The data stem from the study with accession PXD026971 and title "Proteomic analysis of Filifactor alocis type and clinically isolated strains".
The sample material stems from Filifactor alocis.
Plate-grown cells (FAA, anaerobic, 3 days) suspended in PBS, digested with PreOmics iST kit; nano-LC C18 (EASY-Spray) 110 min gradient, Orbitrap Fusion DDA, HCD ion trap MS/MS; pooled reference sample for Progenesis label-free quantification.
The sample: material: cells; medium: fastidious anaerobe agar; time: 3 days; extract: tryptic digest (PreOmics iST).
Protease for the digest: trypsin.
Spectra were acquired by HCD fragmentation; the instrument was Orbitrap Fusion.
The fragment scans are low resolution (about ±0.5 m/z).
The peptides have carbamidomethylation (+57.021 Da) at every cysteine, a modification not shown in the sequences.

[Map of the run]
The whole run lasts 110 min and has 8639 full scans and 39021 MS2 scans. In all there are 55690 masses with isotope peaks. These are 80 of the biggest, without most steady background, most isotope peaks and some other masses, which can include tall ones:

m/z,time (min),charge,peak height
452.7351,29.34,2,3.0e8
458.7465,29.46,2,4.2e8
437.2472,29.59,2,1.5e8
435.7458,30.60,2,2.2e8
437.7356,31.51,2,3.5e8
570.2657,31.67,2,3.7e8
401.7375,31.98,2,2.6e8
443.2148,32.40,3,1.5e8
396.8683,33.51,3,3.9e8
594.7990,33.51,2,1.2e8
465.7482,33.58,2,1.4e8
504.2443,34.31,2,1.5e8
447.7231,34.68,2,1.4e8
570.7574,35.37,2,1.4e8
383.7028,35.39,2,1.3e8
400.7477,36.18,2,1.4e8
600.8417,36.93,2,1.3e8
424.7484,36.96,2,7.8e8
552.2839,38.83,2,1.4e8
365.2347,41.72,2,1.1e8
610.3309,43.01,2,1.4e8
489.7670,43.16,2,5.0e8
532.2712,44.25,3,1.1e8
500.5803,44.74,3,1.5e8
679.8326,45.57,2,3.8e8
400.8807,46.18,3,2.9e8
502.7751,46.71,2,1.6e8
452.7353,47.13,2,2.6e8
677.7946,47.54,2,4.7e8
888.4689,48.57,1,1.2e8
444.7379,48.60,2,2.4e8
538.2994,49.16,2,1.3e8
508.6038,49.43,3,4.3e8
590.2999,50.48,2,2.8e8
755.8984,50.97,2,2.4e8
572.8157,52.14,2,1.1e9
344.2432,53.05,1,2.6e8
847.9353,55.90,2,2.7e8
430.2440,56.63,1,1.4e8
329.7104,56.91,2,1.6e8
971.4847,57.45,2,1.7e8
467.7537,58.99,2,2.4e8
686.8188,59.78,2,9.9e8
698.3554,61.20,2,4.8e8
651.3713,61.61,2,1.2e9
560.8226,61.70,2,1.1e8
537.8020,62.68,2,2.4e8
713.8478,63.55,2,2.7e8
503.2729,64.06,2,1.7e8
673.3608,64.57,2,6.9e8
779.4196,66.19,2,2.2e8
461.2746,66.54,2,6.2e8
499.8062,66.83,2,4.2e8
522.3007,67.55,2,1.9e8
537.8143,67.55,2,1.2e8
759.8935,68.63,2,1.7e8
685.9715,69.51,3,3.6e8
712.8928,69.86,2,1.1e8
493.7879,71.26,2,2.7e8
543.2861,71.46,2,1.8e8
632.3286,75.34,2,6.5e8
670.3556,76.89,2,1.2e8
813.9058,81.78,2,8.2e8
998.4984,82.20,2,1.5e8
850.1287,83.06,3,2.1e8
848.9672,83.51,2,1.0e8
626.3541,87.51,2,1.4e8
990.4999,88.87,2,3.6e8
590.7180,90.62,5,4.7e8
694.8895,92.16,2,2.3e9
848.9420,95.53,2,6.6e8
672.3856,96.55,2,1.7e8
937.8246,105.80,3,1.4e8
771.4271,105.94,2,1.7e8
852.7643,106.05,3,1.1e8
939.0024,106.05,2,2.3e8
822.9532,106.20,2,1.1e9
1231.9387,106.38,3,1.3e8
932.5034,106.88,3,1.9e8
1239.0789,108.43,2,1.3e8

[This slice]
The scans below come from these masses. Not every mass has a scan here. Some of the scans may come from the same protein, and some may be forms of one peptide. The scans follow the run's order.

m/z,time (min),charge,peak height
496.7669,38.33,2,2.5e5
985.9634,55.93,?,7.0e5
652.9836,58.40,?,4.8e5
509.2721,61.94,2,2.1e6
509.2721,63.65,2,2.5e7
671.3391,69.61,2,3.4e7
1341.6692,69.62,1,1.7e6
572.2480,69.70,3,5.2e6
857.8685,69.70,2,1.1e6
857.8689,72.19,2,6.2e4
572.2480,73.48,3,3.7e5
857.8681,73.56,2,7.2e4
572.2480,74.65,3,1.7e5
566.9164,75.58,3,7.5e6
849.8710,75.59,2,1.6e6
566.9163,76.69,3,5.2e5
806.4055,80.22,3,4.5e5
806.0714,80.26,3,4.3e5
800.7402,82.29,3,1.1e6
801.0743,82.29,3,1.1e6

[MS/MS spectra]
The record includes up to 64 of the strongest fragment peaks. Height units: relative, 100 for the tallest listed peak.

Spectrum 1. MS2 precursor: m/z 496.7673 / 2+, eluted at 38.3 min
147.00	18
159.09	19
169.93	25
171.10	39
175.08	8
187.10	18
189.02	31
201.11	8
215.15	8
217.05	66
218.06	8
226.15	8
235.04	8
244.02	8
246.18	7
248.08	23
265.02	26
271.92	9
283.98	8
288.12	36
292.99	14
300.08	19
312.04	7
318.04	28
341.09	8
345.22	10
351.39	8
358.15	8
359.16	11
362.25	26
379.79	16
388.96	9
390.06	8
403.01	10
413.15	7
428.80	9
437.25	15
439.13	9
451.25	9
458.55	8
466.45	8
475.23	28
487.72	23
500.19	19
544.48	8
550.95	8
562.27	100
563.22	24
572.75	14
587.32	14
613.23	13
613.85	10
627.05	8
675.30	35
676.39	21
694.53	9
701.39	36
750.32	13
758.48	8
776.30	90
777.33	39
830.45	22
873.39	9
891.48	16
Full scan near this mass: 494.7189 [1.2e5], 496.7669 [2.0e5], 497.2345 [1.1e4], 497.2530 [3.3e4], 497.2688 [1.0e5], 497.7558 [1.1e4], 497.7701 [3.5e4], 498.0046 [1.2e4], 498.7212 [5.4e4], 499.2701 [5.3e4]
Top hit: TDTLSINTK [confident]
Fragment annotation:
147.00	18	y1
159.09	19	none
169.93	25	none
171.10	39	none
175.08	8	none
187.10	18	none
189.02	31	a2
201.11	8	none
215.15	8	none
217.05	66	b2
218.06	8	none
226.15	8	none
235.04	8	none
244.02	8	none
246.18	7	none
248.08	23	y2
265.02	26	none
271.92	9	none
283.98	8	none
288.12	36	none
292.99	14	none
300.08	19	b3-H2O
312.04	7	none
318.04	28	b3
341.09	8	none
345.22	10	none
351.39	8	none
358.15	8	none
359.16	11	none
362.25	26	y3
379.79	16	none
388.96	9	none
390.06	8	none
403.01	10	none
413.15	7	b4-H2O
428.80	9	none
437.25	15	none
439.13	9	none
451.25	9	none
458.55	8	none
466.45	8	none
475.23	28	y4
487.72	23	precursor-H2O++
500.19	19	b5-H2O
544.48	8	none
550.95	8	none
562.27	100	y5
563.22	24	y5 isotope
572.75	14	none
587.32	14	none
613.23	13	b6-H2O
613.85	10	none
627.05	8	none
675.30	35	y6
676.39	21	none
694.53	9	none
701.39	36	none
750.32	13	none
758.48	8	none
776.30	90	y7
777.33	39	y7 isotope
830.45	22	none
873.39	9	y8-H2O
891.48	16	y8

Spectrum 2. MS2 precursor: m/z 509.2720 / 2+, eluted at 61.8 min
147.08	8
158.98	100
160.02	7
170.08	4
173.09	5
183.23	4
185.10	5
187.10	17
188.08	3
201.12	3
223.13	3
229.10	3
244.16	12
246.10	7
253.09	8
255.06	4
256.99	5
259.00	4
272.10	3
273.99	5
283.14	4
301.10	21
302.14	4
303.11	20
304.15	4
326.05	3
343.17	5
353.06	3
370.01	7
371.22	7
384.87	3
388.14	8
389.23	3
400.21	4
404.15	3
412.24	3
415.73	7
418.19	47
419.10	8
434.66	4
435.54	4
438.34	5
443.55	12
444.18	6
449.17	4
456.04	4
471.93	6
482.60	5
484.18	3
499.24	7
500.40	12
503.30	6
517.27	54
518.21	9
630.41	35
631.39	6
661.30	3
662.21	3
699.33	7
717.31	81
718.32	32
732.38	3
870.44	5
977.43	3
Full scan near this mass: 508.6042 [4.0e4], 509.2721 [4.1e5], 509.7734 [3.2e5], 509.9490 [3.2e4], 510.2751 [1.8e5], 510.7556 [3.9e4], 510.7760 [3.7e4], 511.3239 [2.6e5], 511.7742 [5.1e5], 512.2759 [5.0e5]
Top hit: GGWSIVDGVK [confident]
Fragment annotation:
147.08	8	y1
158.98	100	immonium W
160.02	7	none
170.08	4	none
173.09	5	none
183.23	4	none
185.10	5	none
187.10	17	none
188.08	3	none
201.12	3	none
223.13	3	none
229.10	3	y2-NH3
244.16	12	none
246.10	7	y2
253.09	8	none
255.06	4	none
256.99	5	none
259.00	4	none
272.10	3	none
273.99	5	none
283.14	4	b3-H2O
301.10	21	b3
302.14	4	none
303.11	20	y3
304.15	4	none
326.05	3	none
343.17	5	none
353.06	3	none
370.01	7	none
371.22	7	none
384.87	3	none
388.14	8	b4
389.23	3	none
400.21	4	y4-H2O
404.15	3	none
412.24	3	none
415.73	7	none
418.19	47	y4
419.10	8	y4 isotope
434.66	4	none
435.54	4	none
438.34	5	none
443.55	12	none
444.18	6	none
449.17	4	none
456.04	4	none
471.93	6	none
482.60	5	none
484.18	3	none
499.24	7	y5-H2O
500.40	12	precursor-H2O++
503.30	6	none
517.27	54	y5
518.21	9	y5 isotope
630.41	35	y6
631.39	6	y6 isotope
661.30	3	none
662.21	3	none
699.33	7	y7-H2O
717.31	81	y7
718.32	32	y7 isotope
732.38	3	none
870.44	5	none
977.43	3	none

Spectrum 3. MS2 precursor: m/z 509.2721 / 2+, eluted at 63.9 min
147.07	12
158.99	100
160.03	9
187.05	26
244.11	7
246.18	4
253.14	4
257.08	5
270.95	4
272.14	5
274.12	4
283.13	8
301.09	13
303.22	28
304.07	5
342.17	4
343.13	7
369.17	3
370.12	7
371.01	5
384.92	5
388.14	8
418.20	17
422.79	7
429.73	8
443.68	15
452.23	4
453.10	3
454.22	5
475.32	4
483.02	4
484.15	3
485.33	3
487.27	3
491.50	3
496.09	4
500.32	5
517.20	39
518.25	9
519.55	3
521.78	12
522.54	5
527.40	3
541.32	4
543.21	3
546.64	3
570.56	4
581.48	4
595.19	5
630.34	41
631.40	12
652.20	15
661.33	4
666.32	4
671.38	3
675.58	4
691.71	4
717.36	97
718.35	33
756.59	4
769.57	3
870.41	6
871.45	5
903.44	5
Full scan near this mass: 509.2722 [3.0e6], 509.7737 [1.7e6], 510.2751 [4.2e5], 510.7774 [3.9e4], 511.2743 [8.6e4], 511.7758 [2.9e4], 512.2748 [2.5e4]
Same precursor as scan 2, but 2 min later. Shared peaks include scan 2's b4, y1, y2, y3, y4, y5, y6 and y7.
Top hit: GGWSIVDGVK [confident]
Fragment annotation:
147.07	12	y1
158.99	100	immonium W
160.03	9	none
187.05	26	none
244.11	7	none
246.18	4	y2
253.14	4	none
257.08	5	none
270.95	4	none
272.14	5	none
274.12	4	none
283.13	8	b3-H2O
301.09	13	b3
303.22	28	y3
304.07	5	none
342.17	4	none
343.13	7	none
369.17	3	none
370.12	7	b4-H2O
371.01	5	none
384.92	5	none
388.14	8	b4
418.20	17	y4
422.79	7	none
429.73	8	none
443.68	15	none
452.23	4	y8++
453.10	3	none
454.22	5	none
475.32	4	none
483.02	4	none
484.15	3	none
485.33	3	none
487.27	3	none
491.50	3	none
496.09	4	none
500.32	5	none
517.20	39	y5
518.25	9	y5 isotope
519.55	3	none
521.78	12	none
522.54	5	none
527.40	3	none
541.32	4	none
543.21	3	none
546.64	3	none
570.56	4	none
581.48	4	none
595.19	5	none
630.34	41	y6
631.40	12	y6 isotope
652.20	15	none
661.33	4	none
666.32	4	none
671.38	3	none
675.58	4	none
691.71	4	none
717.36	97	y7
718.35	33	y7 isotope
756.59	4	none
769.57	3	none
870.41	6	none
871.45	5	none
903.44	5	y8

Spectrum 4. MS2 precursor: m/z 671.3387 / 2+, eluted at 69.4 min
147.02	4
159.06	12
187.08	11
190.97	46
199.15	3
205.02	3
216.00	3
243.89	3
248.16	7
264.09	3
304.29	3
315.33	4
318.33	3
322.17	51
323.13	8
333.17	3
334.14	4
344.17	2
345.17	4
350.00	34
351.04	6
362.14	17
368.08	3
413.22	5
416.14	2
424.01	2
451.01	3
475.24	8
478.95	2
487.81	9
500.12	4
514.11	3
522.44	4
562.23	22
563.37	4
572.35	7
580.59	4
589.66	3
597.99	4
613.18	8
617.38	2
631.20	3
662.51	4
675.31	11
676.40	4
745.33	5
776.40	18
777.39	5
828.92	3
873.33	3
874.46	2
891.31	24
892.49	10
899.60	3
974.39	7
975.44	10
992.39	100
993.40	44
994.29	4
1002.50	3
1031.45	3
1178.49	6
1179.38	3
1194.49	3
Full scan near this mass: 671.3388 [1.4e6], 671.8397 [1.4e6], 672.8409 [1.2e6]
Against scan 1, the neutral mass is about 349.14 Da heavier. Recurring here: that scan's y1, y2, y3, y4, y5, y6, y7 and y8.
Top hit: YWTDTLSINTK [confident]
Fragment annotation:
147.02	4	y1
159.06	12	immonium W
187.08	11	none
190.97	46	none
199.15	3	none
205.02	3	none
216.00	3	none
243.89	3	none
248.16	7	y2
264.09	3	none
304.29	3	none
315.33	4	none
318.33	3	none
322.17	51	a2
323.13	8	none
333.17	3	none
334.14	4	none
344.17	2	y3-H2O
345.17	4	y3-NH3
350.00	34	b2
351.04	6	b2 isotope
362.14	17	y3
368.08	3	none
413.22	5	none
416.14	2	none
424.01	2	none
451.01	3	b3
475.24	8	y4
478.95	2	none
487.81	9	y9-H2O++
500.12	4	none
514.11	3	none
522.44	4	none
562.23	22	y5
563.37	4	y5 isotope
572.35	7	none
580.59	4	none
589.66	3	none
597.99	4	none
613.18	8	none
617.38	2	none
631.20	3	none
662.51	4	none
675.31	11	y6
676.40	4	y6 isotope
745.33	5	none
776.40	18	y7
777.39	5	y7 isotope
828.92	3	none
873.33	3	y8-H2O
874.46	2	none
891.31	24	y8
892.49	10	y8 isotope
899.60	3	none
974.39	7	y9-H2O
975.44	10	y9-NH3
992.39	100	y9
993.40	44	y9 isotope
994.29	4	none
1002.50	3	none
1031.45	3	none
1178.49	6	none
1179.38	3	none
1194.49	3	none

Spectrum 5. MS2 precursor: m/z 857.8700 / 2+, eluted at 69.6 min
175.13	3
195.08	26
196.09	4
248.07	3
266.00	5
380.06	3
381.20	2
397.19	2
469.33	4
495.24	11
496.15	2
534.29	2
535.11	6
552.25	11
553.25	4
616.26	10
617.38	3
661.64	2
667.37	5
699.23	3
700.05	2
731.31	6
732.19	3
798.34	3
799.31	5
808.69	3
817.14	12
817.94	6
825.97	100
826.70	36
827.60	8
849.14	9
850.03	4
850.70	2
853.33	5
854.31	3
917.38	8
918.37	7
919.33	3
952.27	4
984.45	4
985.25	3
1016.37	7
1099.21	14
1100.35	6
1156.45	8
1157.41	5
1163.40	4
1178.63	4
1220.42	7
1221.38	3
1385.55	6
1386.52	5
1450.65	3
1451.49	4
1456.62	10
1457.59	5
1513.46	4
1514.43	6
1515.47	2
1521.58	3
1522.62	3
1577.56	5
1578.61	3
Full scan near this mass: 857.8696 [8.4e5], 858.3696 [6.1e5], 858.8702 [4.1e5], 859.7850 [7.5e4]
Top hit: HGANDGFVADDFFM(+15.99)R [confident]
Fragment annotation:
175.13	3	y1
195.08	26	b2
196.09	4	none
248.07	3	b3-H2O
266.00	5	b3
380.06	3	b4
381.20	2	none
397.19	2	none
469.33	4	y3
495.24	11	b5
496.15	2	b5 isotope
534.29	2	b6-H2O
535.11	6	b6-NH3
552.25	11	b6
553.25	4	b6 isotope
616.26	10	y4
617.38	3	y4 isotope
661.64	2	none
667.37	5	none
699.23	3	b7
700.05	2	none
731.31	6	y5
732.19	3	y5 isotope
798.34	3	b8
799.31	5	none
808.69	3	none
817.14	12	none
817.94	6	none
825.97	100	none
826.70	36	none
827.60	8	none
849.14	9	precursor-H2O++
850.03	4	none
850.70	2	none
853.33	5	none
854.31	3	none
917.38	8	y7
918.37	7	none
919.33	3	none
952.27	4	none
984.45	4	b10
985.25	3	b10 isotope
1016.37	7	y8
1099.21	14	none
1100.35	6	none
1156.45	8	none
1157.41	5	none
1163.40	4	none
1178.63	4	none
1220.42	7	none
1221.38	3	none
1385.55	6	none
1386.52	5	none
1450.65	3	none
1451.49	4	none
1456.62	10	none
1457.59	5	none
1513.46	4	none
1514.43	6	none
1515.47	2	none
1521.58	3	none
1522.62	3	b14-H2O
1577.56	5	none
1578.61	3	none

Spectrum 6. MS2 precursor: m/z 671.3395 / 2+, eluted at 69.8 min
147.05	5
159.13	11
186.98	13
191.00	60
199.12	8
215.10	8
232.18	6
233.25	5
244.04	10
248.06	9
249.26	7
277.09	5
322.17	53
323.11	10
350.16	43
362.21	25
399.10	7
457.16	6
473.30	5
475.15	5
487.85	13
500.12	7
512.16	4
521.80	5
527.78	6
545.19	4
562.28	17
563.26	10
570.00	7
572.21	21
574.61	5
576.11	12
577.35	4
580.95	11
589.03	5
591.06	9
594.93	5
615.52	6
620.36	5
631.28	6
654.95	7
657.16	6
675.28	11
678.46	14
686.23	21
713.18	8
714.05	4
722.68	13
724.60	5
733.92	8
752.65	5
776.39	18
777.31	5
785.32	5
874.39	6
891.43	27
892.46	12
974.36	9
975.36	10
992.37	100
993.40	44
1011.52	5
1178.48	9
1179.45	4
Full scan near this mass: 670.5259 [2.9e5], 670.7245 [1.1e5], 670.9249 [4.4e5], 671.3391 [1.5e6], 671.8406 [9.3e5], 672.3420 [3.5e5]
The same precursor as scan 4 and at about the same time. The peaks in common include scan 4's y2, y3, y4, y5, y6, y7, y8 and y9.
Top hit: YWTDTLSINTK [confident]
Fragment annotation:
147.05	5	y1
159.13	11	immonium W
186.98	13	none
191.00	60	none
199.12	8	none
215.10	8	none
232.18	6	none
233.25	5	none
244.04	10	none
248.06	9	y2
249.26	7	none
277.09	5	none
322.17	53	a2
323.11	10	none
350.16	43	b2
362.21	25	y3
399.10	7	none
457.16	6	y4-H2O
473.30	5	none
475.15	5	y4
487.85	13	y9-H2O++
500.12	7	none
512.16	4	none
521.80	5	none
527.78	6	none
545.19	4	y5-NH3
562.28	17	y5
563.26	10	none
570.00	7	none
572.21	21	none
574.61	5	none
576.11	12	none
577.35	4	none
580.95	11	y10-H2O++
589.03	5	none
591.06	9	none
594.93	5	none
615.52	6	none
620.36	5	none
631.28	6	none
654.95	7	none
657.16	6	none
675.28	11	y6
678.46	14	none
686.23	21	none
713.18	8	none
714.05	4	none
722.68	13	none
724.60	5	none
733.92	8	none
752.65	5	none
776.39	18	y7
777.31	5	y7 isotope
785.32	5	none
874.39	6	y8-NH3
891.43	27	y8
892.46	12	y8 isotope
974.36	9	none
975.36	10	y9-NH3
992.37	100	y9
993.40	44	y9 isotope
1011.52	5	none
1178.48	9	y10 or b10-NH3
1179.45	4	none

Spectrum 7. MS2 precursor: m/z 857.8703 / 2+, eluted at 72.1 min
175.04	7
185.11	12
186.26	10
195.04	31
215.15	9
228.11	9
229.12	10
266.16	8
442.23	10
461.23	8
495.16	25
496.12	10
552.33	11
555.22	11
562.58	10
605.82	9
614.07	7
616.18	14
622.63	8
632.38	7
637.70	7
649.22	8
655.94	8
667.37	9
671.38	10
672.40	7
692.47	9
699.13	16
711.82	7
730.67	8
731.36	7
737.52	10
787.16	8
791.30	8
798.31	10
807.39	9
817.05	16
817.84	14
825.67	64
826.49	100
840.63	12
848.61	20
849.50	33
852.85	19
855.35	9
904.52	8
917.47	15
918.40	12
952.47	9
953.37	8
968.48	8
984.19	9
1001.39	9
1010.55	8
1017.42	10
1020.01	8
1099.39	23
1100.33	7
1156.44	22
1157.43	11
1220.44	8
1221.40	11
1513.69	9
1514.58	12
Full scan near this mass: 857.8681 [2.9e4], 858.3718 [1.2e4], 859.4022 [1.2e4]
The same precursor as scan 5, but 3 min later. Shared peaks include scan 5's b6, b7, b8, b10, y1, y4, y5 and y7.
Top hit: HGANDGFVADDFFM(+15.99)R [confident]
Fragment annotation:
175.04	7	y1
185.11	12	none
186.26	10	none
195.04	31	b2
215.15	9	none
228.11	9	none
229.12	10	none
266.16	8	b3
442.23	10	none
461.23	8	none
495.16	25	b5
496.12	10	b5 isotope
552.33	11	b6
555.22	11	none
562.58	10	none
605.82	9	none
614.07	7	none
616.18	14	y4
622.63	8	none
632.38	7	none
637.70	7	none
649.22	8	none
655.94	8	none
667.37	9	none
671.38	10	none
672.40	7	none
692.47	9	none
699.13	16	b7
711.82	7	none
730.67	8	none
731.36	7	y5
737.52	10	none
787.16	8	none
791.30	8	none
798.31	10	b8
807.39	9	none
817.05	16	none
817.84	14	none
825.67	64	none
826.49	100	none
840.63	12	none
848.61	20	none
849.50	33	none
852.85	19	none
855.35	9	none
904.52	8	none
917.47	15	y7
918.40	12	none
952.47	9	none
953.37	8	none
968.48	8	none
984.19	9	b10
1001.39	9	none
1010.55	8	none
1017.42	10	none
1020.01	8	none
1099.39	23	b11
1100.33	7	b11 isotope
1156.44	22	none
1157.43	11	none
1220.44	8	y10
1221.40	11	none
1513.69	9	none
1514.58	12	none

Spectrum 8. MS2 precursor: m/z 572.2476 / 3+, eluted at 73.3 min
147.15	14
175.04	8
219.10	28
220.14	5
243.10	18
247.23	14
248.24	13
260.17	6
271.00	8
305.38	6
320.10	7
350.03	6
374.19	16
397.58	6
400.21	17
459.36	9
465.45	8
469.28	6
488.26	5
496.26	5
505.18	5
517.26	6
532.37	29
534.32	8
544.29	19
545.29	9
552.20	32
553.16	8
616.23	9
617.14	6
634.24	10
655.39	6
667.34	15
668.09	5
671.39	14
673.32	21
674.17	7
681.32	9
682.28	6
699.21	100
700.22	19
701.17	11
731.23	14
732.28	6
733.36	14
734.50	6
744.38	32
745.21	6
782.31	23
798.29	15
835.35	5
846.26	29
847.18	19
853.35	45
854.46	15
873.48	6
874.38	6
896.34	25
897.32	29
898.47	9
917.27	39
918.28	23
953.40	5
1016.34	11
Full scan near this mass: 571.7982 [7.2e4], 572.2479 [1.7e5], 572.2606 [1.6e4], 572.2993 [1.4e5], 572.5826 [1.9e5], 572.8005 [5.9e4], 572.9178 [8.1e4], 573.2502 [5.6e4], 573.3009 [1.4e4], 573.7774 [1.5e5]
The same neutral mass as scan 5, in a different charge state, but 4 min later. Recurring here: that scan's b7, b8, y1, y3, y4, y5, y7 and y8.
Top hit: HGANDGFVADDFFM(+15.99)R [confident]
Fragment annotation:
147.15	14	none
175.04	8	y1
219.10	28	none
220.14	5	none
243.10	18	none
247.23	14	none
248.24	13	none
260.17	6	none
271.00	8	none
305.38	6	none
320.10	7	none
350.03	6	b7++
374.19	16	none
397.58	6	none
400.21	17	none
459.36	9	y7++
465.45	8	none
469.28	6	y3
488.26	5	none
496.26	5	none
505.18	5	none
517.26	6	none
532.37	29	none
534.32	8	none
544.29	19	none
545.29	9	none
552.20	32	b6
553.16	8	b6 isotope
616.23	9	y4
617.14	6	none
634.24	10	none
655.39	6	none
667.34	15	none
668.09	5	none
671.39	14	none
673.32	21	none
674.17	7	none
681.32	9	none
682.28	6	none
699.21	100	b7
700.22	19	b7 isotope
701.17	11	none
731.23	14	y5
732.28	6	y5 isotope
733.36	14	none
734.50	6	none
744.38	32	none
745.21	6	none
782.31	23	none
798.29	15	b8
835.35	5	none
846.26	29	y6
847.18	19	y6 isotope
853.35	45	none
854.46	15	none
873.48	6	none
874.38	6	none
896.34	25	none
897.32	29	none
898.47	9	none
917.27	39	y7
918.28	23	y7 isotope
953.40	5	none
1016.34	11	y8

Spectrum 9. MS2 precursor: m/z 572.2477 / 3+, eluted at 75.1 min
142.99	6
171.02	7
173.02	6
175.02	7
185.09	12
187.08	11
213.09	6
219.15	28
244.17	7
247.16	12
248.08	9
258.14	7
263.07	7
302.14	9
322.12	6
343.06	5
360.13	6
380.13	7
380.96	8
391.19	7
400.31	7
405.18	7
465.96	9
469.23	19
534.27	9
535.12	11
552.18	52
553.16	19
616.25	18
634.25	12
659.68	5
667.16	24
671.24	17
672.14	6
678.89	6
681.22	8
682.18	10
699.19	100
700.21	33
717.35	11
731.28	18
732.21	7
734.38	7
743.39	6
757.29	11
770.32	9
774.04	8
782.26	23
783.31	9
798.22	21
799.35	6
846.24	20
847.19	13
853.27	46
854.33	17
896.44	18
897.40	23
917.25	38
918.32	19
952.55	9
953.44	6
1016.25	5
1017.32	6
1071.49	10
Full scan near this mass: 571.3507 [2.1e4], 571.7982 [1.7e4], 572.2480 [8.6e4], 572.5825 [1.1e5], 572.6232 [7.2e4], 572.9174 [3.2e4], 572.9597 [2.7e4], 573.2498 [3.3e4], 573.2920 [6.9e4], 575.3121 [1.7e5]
Same precursor as scan 8, but 2 min later. Recurring here: that scan's b8, y1, y3, y4, y5, y6, y7 and y8.
Top hit: HGANDGFVADDFFM(+15.99)R [confident]
Fragment annotation:
142.99	6	none
171.02	7	none
173.02	6	none
175.02	7	y1
185.09	12	none
187.08	11	none
213.09	6	none
219.15	28	none
244.17	7	none
247.16	12	none
248.08	9	none
258.14	7	none
263.07	7	none
302.14	9	none
322.12	6	y2
343.06	5	none
360.13	6	none
380.13	7	b4
380.96	8	none
391.19	7	none
400.31	7	none
405.18	7	none
465.96	9	none
469.23	19	y3
534.27	9	none
535.12	11	b6-NH3
552.18	52	b6
553.16	19	b6 isotope
616.25	18	y4
634.25	12	none
659.68	5	none
667.16	24	none
671.24	17	none
672.14	6	none
678.89	6	none
681.22	8	b7-H2O
682.18	10	b7-NH3
699.19	100	b7
700.21	33	b7 isotope
717.35	11	none
731.28	18	y5
732.21	7	y5 isotope
734.38	7	none
743.39	6	none
757.29	11	none
770.32	9	none
774.04	8	none
782.26	23	none
783.31	9	none
798.22	21	b8
799.35	6	b8 isotope
846.24	20	y6
847.19	13	y6 isotope
853.27	46	none
854.33	17	none
896.44	18	none
897.40	23	none
917.25	38	y7
918.32	19	y7 isotope
952.55	9	none
953.44	6	none
1016.25	5	y8
1017.32	6	none
1071.49	10	none

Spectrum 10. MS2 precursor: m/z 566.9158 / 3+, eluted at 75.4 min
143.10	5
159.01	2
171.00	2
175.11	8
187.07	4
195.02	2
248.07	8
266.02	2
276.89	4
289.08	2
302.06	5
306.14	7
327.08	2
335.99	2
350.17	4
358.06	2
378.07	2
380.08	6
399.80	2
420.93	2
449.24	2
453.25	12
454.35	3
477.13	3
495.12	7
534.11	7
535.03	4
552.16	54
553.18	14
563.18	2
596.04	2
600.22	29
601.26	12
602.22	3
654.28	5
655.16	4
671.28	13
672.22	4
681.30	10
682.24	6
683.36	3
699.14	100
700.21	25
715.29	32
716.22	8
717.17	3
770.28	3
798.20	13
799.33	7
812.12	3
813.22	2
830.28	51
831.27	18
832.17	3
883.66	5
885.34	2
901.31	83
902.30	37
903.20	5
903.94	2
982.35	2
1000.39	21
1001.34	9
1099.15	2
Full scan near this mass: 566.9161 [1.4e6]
Compared with scan 8, this peptide measures about 16.00 Da lighter. Recurring here: scan 8's b6, b7, b7++, b8 and y1. Shifted by that mass: that scan's y3 to 453.25, y4 to 600.22, y5 to 715.29, y6 to 830.28, y7 to 901.31.
Top hit: HGANDGFVADDFFMR [confident]
Fragment annotation:
143.10	5	none
159.01	2	none
171.00	2	none
175.11	8	y1
187.07	4	none
195.02	2	b2
248.07	8	none
266.02	2	b3
276.89	4	none
289.08	2	none
302.06	5	none
306.14	7	y2
327.08	2	none
335.99	2	none
350.17	4	b7++
358.06	2	y5++
378.07	2	none
380.08	6	b4
399.80	2	b8++
420.93	2	none
449.24	2	none
453.25	12	y3
454.35	3	y3 isotope
477.13	3	b5-H2O
495.12	7	b5
534.11	7	b6-H2O
535.03	4	none
552.16	54	b6
553.18	14	b6 isotope
563.18	2	none
596.04	2	none
600.22	29	y4
601.26	12	y4 isotope
602.22	3	none
654.28	5	none
655.16	4	none
671.28	13	none
672.22	4	none
681.30	10	b7-H2O
682.24	6	none
683.36	3	none
699.14	100	b7
700.21	25	b7 isotope
715.29	32	y5
716.22	8	y5 isotope
717.17	3	none
770.28	3	none
798.20	13	b8
799.33	7	b8 isotope
812.12	3	none
813.22	2	none
830.28	51	y6
831.27	18	y6 isotope
832.17	3	none
883.66	5	none
885.34	2	none
901.31	83	y7
902.30	37	y7 isotope
903.20	5	none
903.94	2	none
982.35	2	none
1000.39	21	y8
1001.34	9	y8 isotope
1099.15	2	none

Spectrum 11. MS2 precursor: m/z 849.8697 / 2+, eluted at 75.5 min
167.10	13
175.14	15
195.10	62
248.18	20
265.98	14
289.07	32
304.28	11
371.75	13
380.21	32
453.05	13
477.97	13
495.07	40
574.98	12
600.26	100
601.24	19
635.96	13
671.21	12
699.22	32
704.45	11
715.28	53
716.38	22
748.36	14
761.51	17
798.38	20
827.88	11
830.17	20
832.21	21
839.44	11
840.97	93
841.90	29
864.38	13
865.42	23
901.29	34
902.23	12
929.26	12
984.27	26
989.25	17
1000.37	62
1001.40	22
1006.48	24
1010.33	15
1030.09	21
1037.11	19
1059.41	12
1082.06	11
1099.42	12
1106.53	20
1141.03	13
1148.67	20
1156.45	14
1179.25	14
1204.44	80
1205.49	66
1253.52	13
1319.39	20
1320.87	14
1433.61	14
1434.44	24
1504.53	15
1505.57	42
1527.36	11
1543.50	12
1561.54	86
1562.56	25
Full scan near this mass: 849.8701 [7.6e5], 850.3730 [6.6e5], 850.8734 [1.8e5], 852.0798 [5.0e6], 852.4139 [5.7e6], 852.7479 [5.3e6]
The same neutral mass as scan 10, at another charge and at about the same time. Recurring here: that scan's b8, y1, y3, y4, y5, y6, y7 and y8.
Top hit: HGANDGFVADDFFMR [confident]
Fragment annotation:
167.10	13	a2
175.14	15	y1
195.10	62	b2
248.18	20	none
265.98	14	b3
289.07	32	y2-NH3
304.28	11	none
371.75	13	none
380.21	32	b4
453.05	13	y3
477.97	13	none
495.07	40	b5
574.98	12	none
600.26	100	y4
601.24	19	y4 isotope
635.96	13	none
671.21	12	a7
699.22	32	b7
704.45	11	none
715.28	53	y5
716.38	22	y5 isotope
748.36	14	none
761.51	17	none
798.38	20	b8
827.88	11	none
830.17	20	y6
832.21	21	none
839.44	11	none
840.97	93	precursor-H2O++
841.90	29	none
864.38	13	none
865.42	23	none
901.29	34	y7
902.23	12	y7 isotope
929.26	12	none
984.27	26	b10
989.25	17	none
1000.37	62	y8
1001.40	22	y8 isotope
1006.48	24	none
1010.33	15	none
1030.09	21	none
1037.11	19	none
1059.41	12	none
1082.06	11	none
1099.42	12	b11
1106.53	20	none
1141.03	13	none
1148.67	20	none
1156.45	14	none
1179.25	14	none
1204.44	80	y10
1205.49	66	y10 isotope
1253.52	13	none
1319.39	20	y11
1320.87	14	none
1433.61	14	y12
1434.44	24	none
1504.53	15	y13
1505.57	42	none
1527.36	11	none
1543.50	12	none
1561.54	86	y14
1562.56	25	y14 isotope

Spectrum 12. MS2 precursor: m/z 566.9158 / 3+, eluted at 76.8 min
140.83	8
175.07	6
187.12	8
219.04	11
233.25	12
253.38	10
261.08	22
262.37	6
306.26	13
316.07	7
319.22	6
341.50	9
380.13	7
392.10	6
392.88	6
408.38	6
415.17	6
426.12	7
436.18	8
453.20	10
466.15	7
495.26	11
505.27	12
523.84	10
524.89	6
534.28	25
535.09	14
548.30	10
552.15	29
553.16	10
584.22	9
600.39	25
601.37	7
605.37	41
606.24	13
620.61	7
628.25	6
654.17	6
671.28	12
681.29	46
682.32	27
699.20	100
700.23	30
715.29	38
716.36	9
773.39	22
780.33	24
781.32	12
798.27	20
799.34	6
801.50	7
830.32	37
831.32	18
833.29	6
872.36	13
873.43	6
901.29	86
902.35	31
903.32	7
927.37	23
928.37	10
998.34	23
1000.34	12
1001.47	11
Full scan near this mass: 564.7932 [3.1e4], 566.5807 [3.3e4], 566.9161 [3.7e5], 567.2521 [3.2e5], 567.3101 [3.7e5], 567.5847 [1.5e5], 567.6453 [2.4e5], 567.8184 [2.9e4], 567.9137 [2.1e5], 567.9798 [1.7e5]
Same precursor as scan 10. Shared peaks include that scan's y1, y2, y3, y4, y5, y6, y7 and y8.
Top hit: HGANDGFVADDFFMR [confident]
Fragment annotation:
140.83	8	none
175.07	6	y1
187.12	8	none
219.04	11	none
233.25	12	none
253.38	10	none
261.08	22	none
262.37	6	none
306.26	13	y2
316.07	7	none
319.22	6	none
341.50	9	none
380.13	7	b4
392.10	6	none
392.88	6	none
408.38	6	none
415.17	6	none
426.12	7	b9-H2O++
436.18	8	y3-NH3
453.20	10	y3
466.15	7	none
495.26	11	b5
505.27	12	none
523.84	10	none
524.89	6	none
534.28	25	none
535.09	14	none
548.30	10	none
552.15	29	b6
553.16	10	b6 isotope
584.22	9	none
600.39	25	y4
601.37	7	y4 isotope
605.37	41	none
606.24	13	none
620.61	7	none
628.25	6	none
654.17	6	none
671.28	12	none
681.29	46	none
682.32	27	none
699.20	100	b7
700.23	30	b7 isotope
715.29	38	y5
716.36	9	y5 isotope
773.39	22	none
780.33	24	b8-H2O
781.32	12	none
798.27	20	b8
799.34	6	b8 isotope
801.50	7	none
830.32	37	y6
831.32	18	y6 isotope
833.29	6	none
872.36	13	none
873.43	6	none
901.29	86	y7
902.35	31	y7 isotope
903.32	7	none
927.37	23	none
928.37	10	none
998.34	23	none
1000.34	12	y8
1001.47	11	none

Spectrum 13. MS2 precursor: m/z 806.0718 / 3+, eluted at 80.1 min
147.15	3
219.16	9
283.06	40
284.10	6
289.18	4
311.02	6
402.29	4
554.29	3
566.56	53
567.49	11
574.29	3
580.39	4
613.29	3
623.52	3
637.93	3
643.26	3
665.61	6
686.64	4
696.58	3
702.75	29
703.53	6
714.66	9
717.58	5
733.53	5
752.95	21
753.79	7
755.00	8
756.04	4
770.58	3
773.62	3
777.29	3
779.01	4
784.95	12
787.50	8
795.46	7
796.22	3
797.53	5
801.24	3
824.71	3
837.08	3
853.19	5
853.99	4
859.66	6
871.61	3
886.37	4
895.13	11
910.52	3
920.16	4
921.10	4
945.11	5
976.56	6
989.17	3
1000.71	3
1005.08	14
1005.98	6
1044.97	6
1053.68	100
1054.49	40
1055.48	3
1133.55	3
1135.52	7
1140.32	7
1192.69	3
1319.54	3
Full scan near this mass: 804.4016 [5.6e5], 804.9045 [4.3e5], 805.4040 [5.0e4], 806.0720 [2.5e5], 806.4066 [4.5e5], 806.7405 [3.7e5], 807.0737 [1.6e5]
Top hit: M(+15.99)YPGYAQAFRTDIVNVGDIAAK [confident]
Fragment annotation:
147.15	3	y1
219.16	9	none
283.06	40	a2
284.10	6	none
289.18	4	y3
311.02	6	b2
402.29	4	y4
554.29	3	none
566.56	53	none
567.49	11	none
574.29	3	y6
580.39	4	none
613.29	3	none
623.52	3	none
637.93	3	none
643.26	3	none
665.61	6	none
686.64	4	y13++
696.58	3	none
702.75	29	y20+++
703.53	6	none
714.66	9	none
717.58	5	none
733.53	5	none
752.95	21	none
753.79	7	none
755.00	8	none
756.04	4	none
770.58	3	none
773.62	3	none
777.29	3	none
779.01	4	none
784.95	12	none
787.50	8	y8
795.46	7	y15++
796.22	3	none
797.53	5	none
801.24	3	none
824.71	3	none
837.08	3	none
853.19	5	none
853.99	4	none
859.66	6	y16++
871.61	3	none
886.37	4	none
895.13	11	y17++
910.52	3	none
920.16	4	none
921.10	4	none
945.11	5	none
976.56	6	y18++
989.17	3	none
1000.71	3	none
1005.08	14	y19++
1005.98	6	none
1044.97	6	none
1053.68	100	y20++
1054.49	40	none
1055.48	3	none
1133.55	3	none
1135.52	7	none
1140.32	7	none
1192.69	3	none
1319.54	3	none

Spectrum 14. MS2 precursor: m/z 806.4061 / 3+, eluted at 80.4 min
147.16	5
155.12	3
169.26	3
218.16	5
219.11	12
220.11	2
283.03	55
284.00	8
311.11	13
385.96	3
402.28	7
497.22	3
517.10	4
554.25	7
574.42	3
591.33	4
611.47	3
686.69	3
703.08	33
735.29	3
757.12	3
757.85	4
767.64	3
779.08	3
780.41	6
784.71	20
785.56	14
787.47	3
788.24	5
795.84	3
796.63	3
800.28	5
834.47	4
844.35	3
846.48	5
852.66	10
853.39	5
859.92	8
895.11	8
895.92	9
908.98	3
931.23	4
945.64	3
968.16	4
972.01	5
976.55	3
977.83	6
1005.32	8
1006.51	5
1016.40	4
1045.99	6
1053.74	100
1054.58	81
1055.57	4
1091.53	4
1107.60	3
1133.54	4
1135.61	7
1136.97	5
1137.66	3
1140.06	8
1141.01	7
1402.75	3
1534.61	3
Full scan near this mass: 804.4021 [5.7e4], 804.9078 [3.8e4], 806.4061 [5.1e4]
Top hit: M(+15.99)YPGYAQAFRTDIVNVGDIAAK isolated at M+1 [confident]
Fragment annotation:
147.16	5	y1
155.12	3	none
169.26	3	none
218.16	5	y2
219.11	12	none
220.11	2	none
283.03	55	a2
284.00	8	none
311.11	13	b2
385.96	3	none
402.28	7	y4
497.22	3	none
517.10	4	none
554.25	7	none
574.42	3	y6
591.33	4	none
611.47	3	none
686.69	3	none
703.08	33	y20+++
735.29	3	none
757.12	3	none
757.85	4	none
767.64	3	none
779.08	3	none
780.41	6	none
784.71	20	none
785.56	14	none
787.47	3	y8
788.24	5	none
795.84	3	none
796.63	3	none
800.28	5	precursor-H2O+++
834.47	4	none
844.35	3	none
846.48	5	none
852.66	10	none
853.39	5	none
859.92	8	y16++
895.11	8	y17++
895.92	9	none
908.98	3	none
931.23	4	none
945.64	3	none
968.16	4	none
972.01	5	none
976.55	3	y18++
977.83	6	none
1005.32	8	y19++
1006.51	5	none
1016.40	4	none
1045.99	6	none
1053.74	100	y20++
1054.58	81	none
1055.57	4	none
1091.53	4	none
1107.60	3	none
1133.54	4	none
1135.61	7	none
1136.97	5	none
1137.66	3	none
1140.06	8	none
1141.01	7	none
1402.75	3	none
1534.61	3	none

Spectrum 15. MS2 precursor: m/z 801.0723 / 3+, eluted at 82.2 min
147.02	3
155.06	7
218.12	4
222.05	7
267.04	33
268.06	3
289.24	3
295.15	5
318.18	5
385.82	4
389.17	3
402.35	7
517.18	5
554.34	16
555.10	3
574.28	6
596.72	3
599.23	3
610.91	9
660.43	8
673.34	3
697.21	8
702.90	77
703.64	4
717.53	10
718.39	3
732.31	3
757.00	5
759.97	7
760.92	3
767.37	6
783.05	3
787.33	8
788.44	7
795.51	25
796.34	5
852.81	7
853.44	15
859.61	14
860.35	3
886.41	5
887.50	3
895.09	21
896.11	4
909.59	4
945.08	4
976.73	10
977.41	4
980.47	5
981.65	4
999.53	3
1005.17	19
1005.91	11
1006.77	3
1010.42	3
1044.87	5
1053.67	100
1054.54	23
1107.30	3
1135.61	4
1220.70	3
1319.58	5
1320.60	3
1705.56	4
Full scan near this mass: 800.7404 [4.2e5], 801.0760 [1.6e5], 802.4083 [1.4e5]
Top hit: MYPGYAQAFRTDIVNVGDIAAK isolated at M+1 [confident]
Fragment annotation:
147.02	3	y1
155.06	7	none
218.12	4	y2
222.05	7	none
267.04	33	a2
268.06	3	none
289.24	3	y3
295.15	5	b2
318.18	5	none
385.82	4	none
389.17	3	none
402.35	7	y4
517.18	5	y5
554.34	16	none
555.10	3	none
574.28	6	y6
596.72	3	none
599.23	3	none
610.91	9	none
660.43	8	none
673.34	3	y7
697.21	8	none
702.90	77	y20+++
703.64	4	none
717.53	10	none
718.39	3	none
732.31	3	none
757.00	5	none
759.97	7	y14++
760.92	3	none
767.37	6	none
783.05	3	none
787.33	8	y8
788.44	7	none
795.51	25	y15++
796.34	5	none
852.81	7	none
853.44	15	none
859.61	14	y16++
860.35	3	none
886.41	5	none
887.50	3	none
895.09	21	y17++
896.11	4	none
909.59	4	none
945.08	4	none
976.73	10	y18++
977.41	4	none
980.47	5	none
981.65	4	none
999.53	3	y10
1005.17	19	y19++
1005.91	11	none
1006.77	3	none
1010.42	3	none
1044.87	5	none
1053.67	100	y20++
1054.54	23	none
1107.30	3	none
1135.61	4	none
1220.70	3	none
1319.58	5	none
1320.60	3	none
1705.56	4	none

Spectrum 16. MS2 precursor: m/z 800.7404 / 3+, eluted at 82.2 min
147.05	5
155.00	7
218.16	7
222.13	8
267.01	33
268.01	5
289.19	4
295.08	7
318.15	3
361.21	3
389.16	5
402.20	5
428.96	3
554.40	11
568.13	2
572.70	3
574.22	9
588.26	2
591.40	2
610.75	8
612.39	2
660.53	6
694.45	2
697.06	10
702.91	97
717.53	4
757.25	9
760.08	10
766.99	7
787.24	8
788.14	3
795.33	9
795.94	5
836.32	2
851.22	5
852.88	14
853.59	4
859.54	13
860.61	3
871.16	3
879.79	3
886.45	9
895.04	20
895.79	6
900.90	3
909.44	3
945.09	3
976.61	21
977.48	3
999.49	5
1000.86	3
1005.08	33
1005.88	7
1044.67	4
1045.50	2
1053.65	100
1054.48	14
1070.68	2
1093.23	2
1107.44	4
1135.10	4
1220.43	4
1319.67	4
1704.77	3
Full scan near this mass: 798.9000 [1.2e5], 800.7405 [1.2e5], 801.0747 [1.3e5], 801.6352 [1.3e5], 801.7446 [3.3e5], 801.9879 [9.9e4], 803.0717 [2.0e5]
Against scan 13, this peptide measures about 15.99 Da lighter. The peaks in common include that scan's y8, y15++, y16++, y17++, y18++, y19++, y20++ and y20+++. Moved by the same mass: scan 13's b2 to 295.08.
Top hit: MYPGYAQAFRTDIVNVGDIAAK [confident]
Fragment annotation:
147.05	5	y1
155.00	7	none
218.16	7	y2
222.13	8	none
267.01	33	a2
268.01	5	none
289.19	4	y3
295.08	7	b2
318.15	3	none
361.21	3	none
389.16	5	none
402.20	5	y4
428.96	3	none
554.40	11	none
568.13	2	none
572.70	3	none
574.22	9	y6
588.26	2	none
591.40	2	none
610.75	8	none
612.39	2	b5
660.53	6	none
694.45	2	none
697.06	10	y20-H2O+++ or y20-NH3+++
702.91	97	y20+++
717.53	4	none
757.25	9	y21+++
760.08	10	y14++
766.99	7	none
787.24	8	y8
788.14	3	y8 isotope
795.33	9	y15++
795.94	5	none
836.32	2	none
851.22	5	none
852.88	14	none
853.59	4	none
859.54	13	y16++
860.61	3	none
871.16	3	none
879.79	3	none
886.45	9	y9
895.04	20	y17++
895.79	6	none
900.90	3	none
909.44	3	none
945.09	3	none
976.61	21	y18++
977.48	3	none
999.49	5	y10
1000.86	3	none
1005.08	33	y19++
1005.88	7	none
1044.67	4	y20-H2O++
1045.50	2	none
1053.65	100	y20++
1054.48	14	none
1070.68	2	none
1093.23	2	none
1107.44	4	none
1135.10	4	y21++
1220.43	4	none
1319.67	4	none
1704.77	3	none

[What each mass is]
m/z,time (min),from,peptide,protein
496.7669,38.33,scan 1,TDTLSINTK,Uncharacterized protein (D6GQ22)
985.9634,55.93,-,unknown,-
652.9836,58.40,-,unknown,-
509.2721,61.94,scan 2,GGWSIVDGVK,Uncharacterized protein (D6GQ22)
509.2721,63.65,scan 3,GGWSIVDGVK,Uncharacterized protein (D6GQ22)
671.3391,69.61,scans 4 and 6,YWTDTLSINTK,Uncharacterized protein (D6GQ22)
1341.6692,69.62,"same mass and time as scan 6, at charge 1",YWTDTLSINTK,Uncharacterized protein (D6GQ22)
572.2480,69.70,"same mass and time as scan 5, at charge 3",HGANDGFVADDFFM(+15.99)R,Uncharacterized protein (D6GQ22)
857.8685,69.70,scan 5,HGANDGFVADDFFM(+15.99)R,Uncharacterized protein (D6GQ22)
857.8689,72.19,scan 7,HGANDGFVADDFFM(+15.99)R,Uncharacterized protein (D6GQ22)
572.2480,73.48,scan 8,HGANDGFVADDFFM(+15.99)R,Uncharacterized protein (D6GQ22)
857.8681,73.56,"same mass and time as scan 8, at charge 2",HGANDGFVADDFFM(+15.99)R,Uncharacterized protein (D6GQ22)
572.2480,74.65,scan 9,HGANDGFVADDFFM(+15.99)R,Uncharacterized protein (D6GQ22)
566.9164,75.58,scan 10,HGANDGFVADDFFMR,Uncharacterized protein (D6GQ22)
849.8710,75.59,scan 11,HGANDGFVADDFFMR,Uncharacterized protein (D6GQ22)
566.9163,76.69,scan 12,HGANDGFVADDFFMR,Uncharacterized protein (D6GQ22)
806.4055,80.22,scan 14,M(+15.99)YPGYAQAFRTDIVNVGDIAAK isolated at M+1,Uncharacterized protein (D6GQ22)
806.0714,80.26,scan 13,M(+15.99)YPGYAQAFRTDIVNVGDIAAK,Uncharacterized protein (D6GQ22)
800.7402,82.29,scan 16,MYPGYAQAFRTDIVNVGDIAAK,Uncharacterized protein (D6GQ22)
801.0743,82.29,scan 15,MYPGYAQAFRTDIVNVGDIAAK isolated at M+1,Uncharacterized protein (D6GQ22)

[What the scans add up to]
- Scans 1, 2, 3, 4, 5, 6, 7, 8, 9, 10, 11, 12, 13, 14, 15 and 16: 5 peptides of Uncharacterized protein (HMPREF0389_00797, D6GQ22). These scans cover residues 24-34, 60-84 and 146-167 of its 326 residues.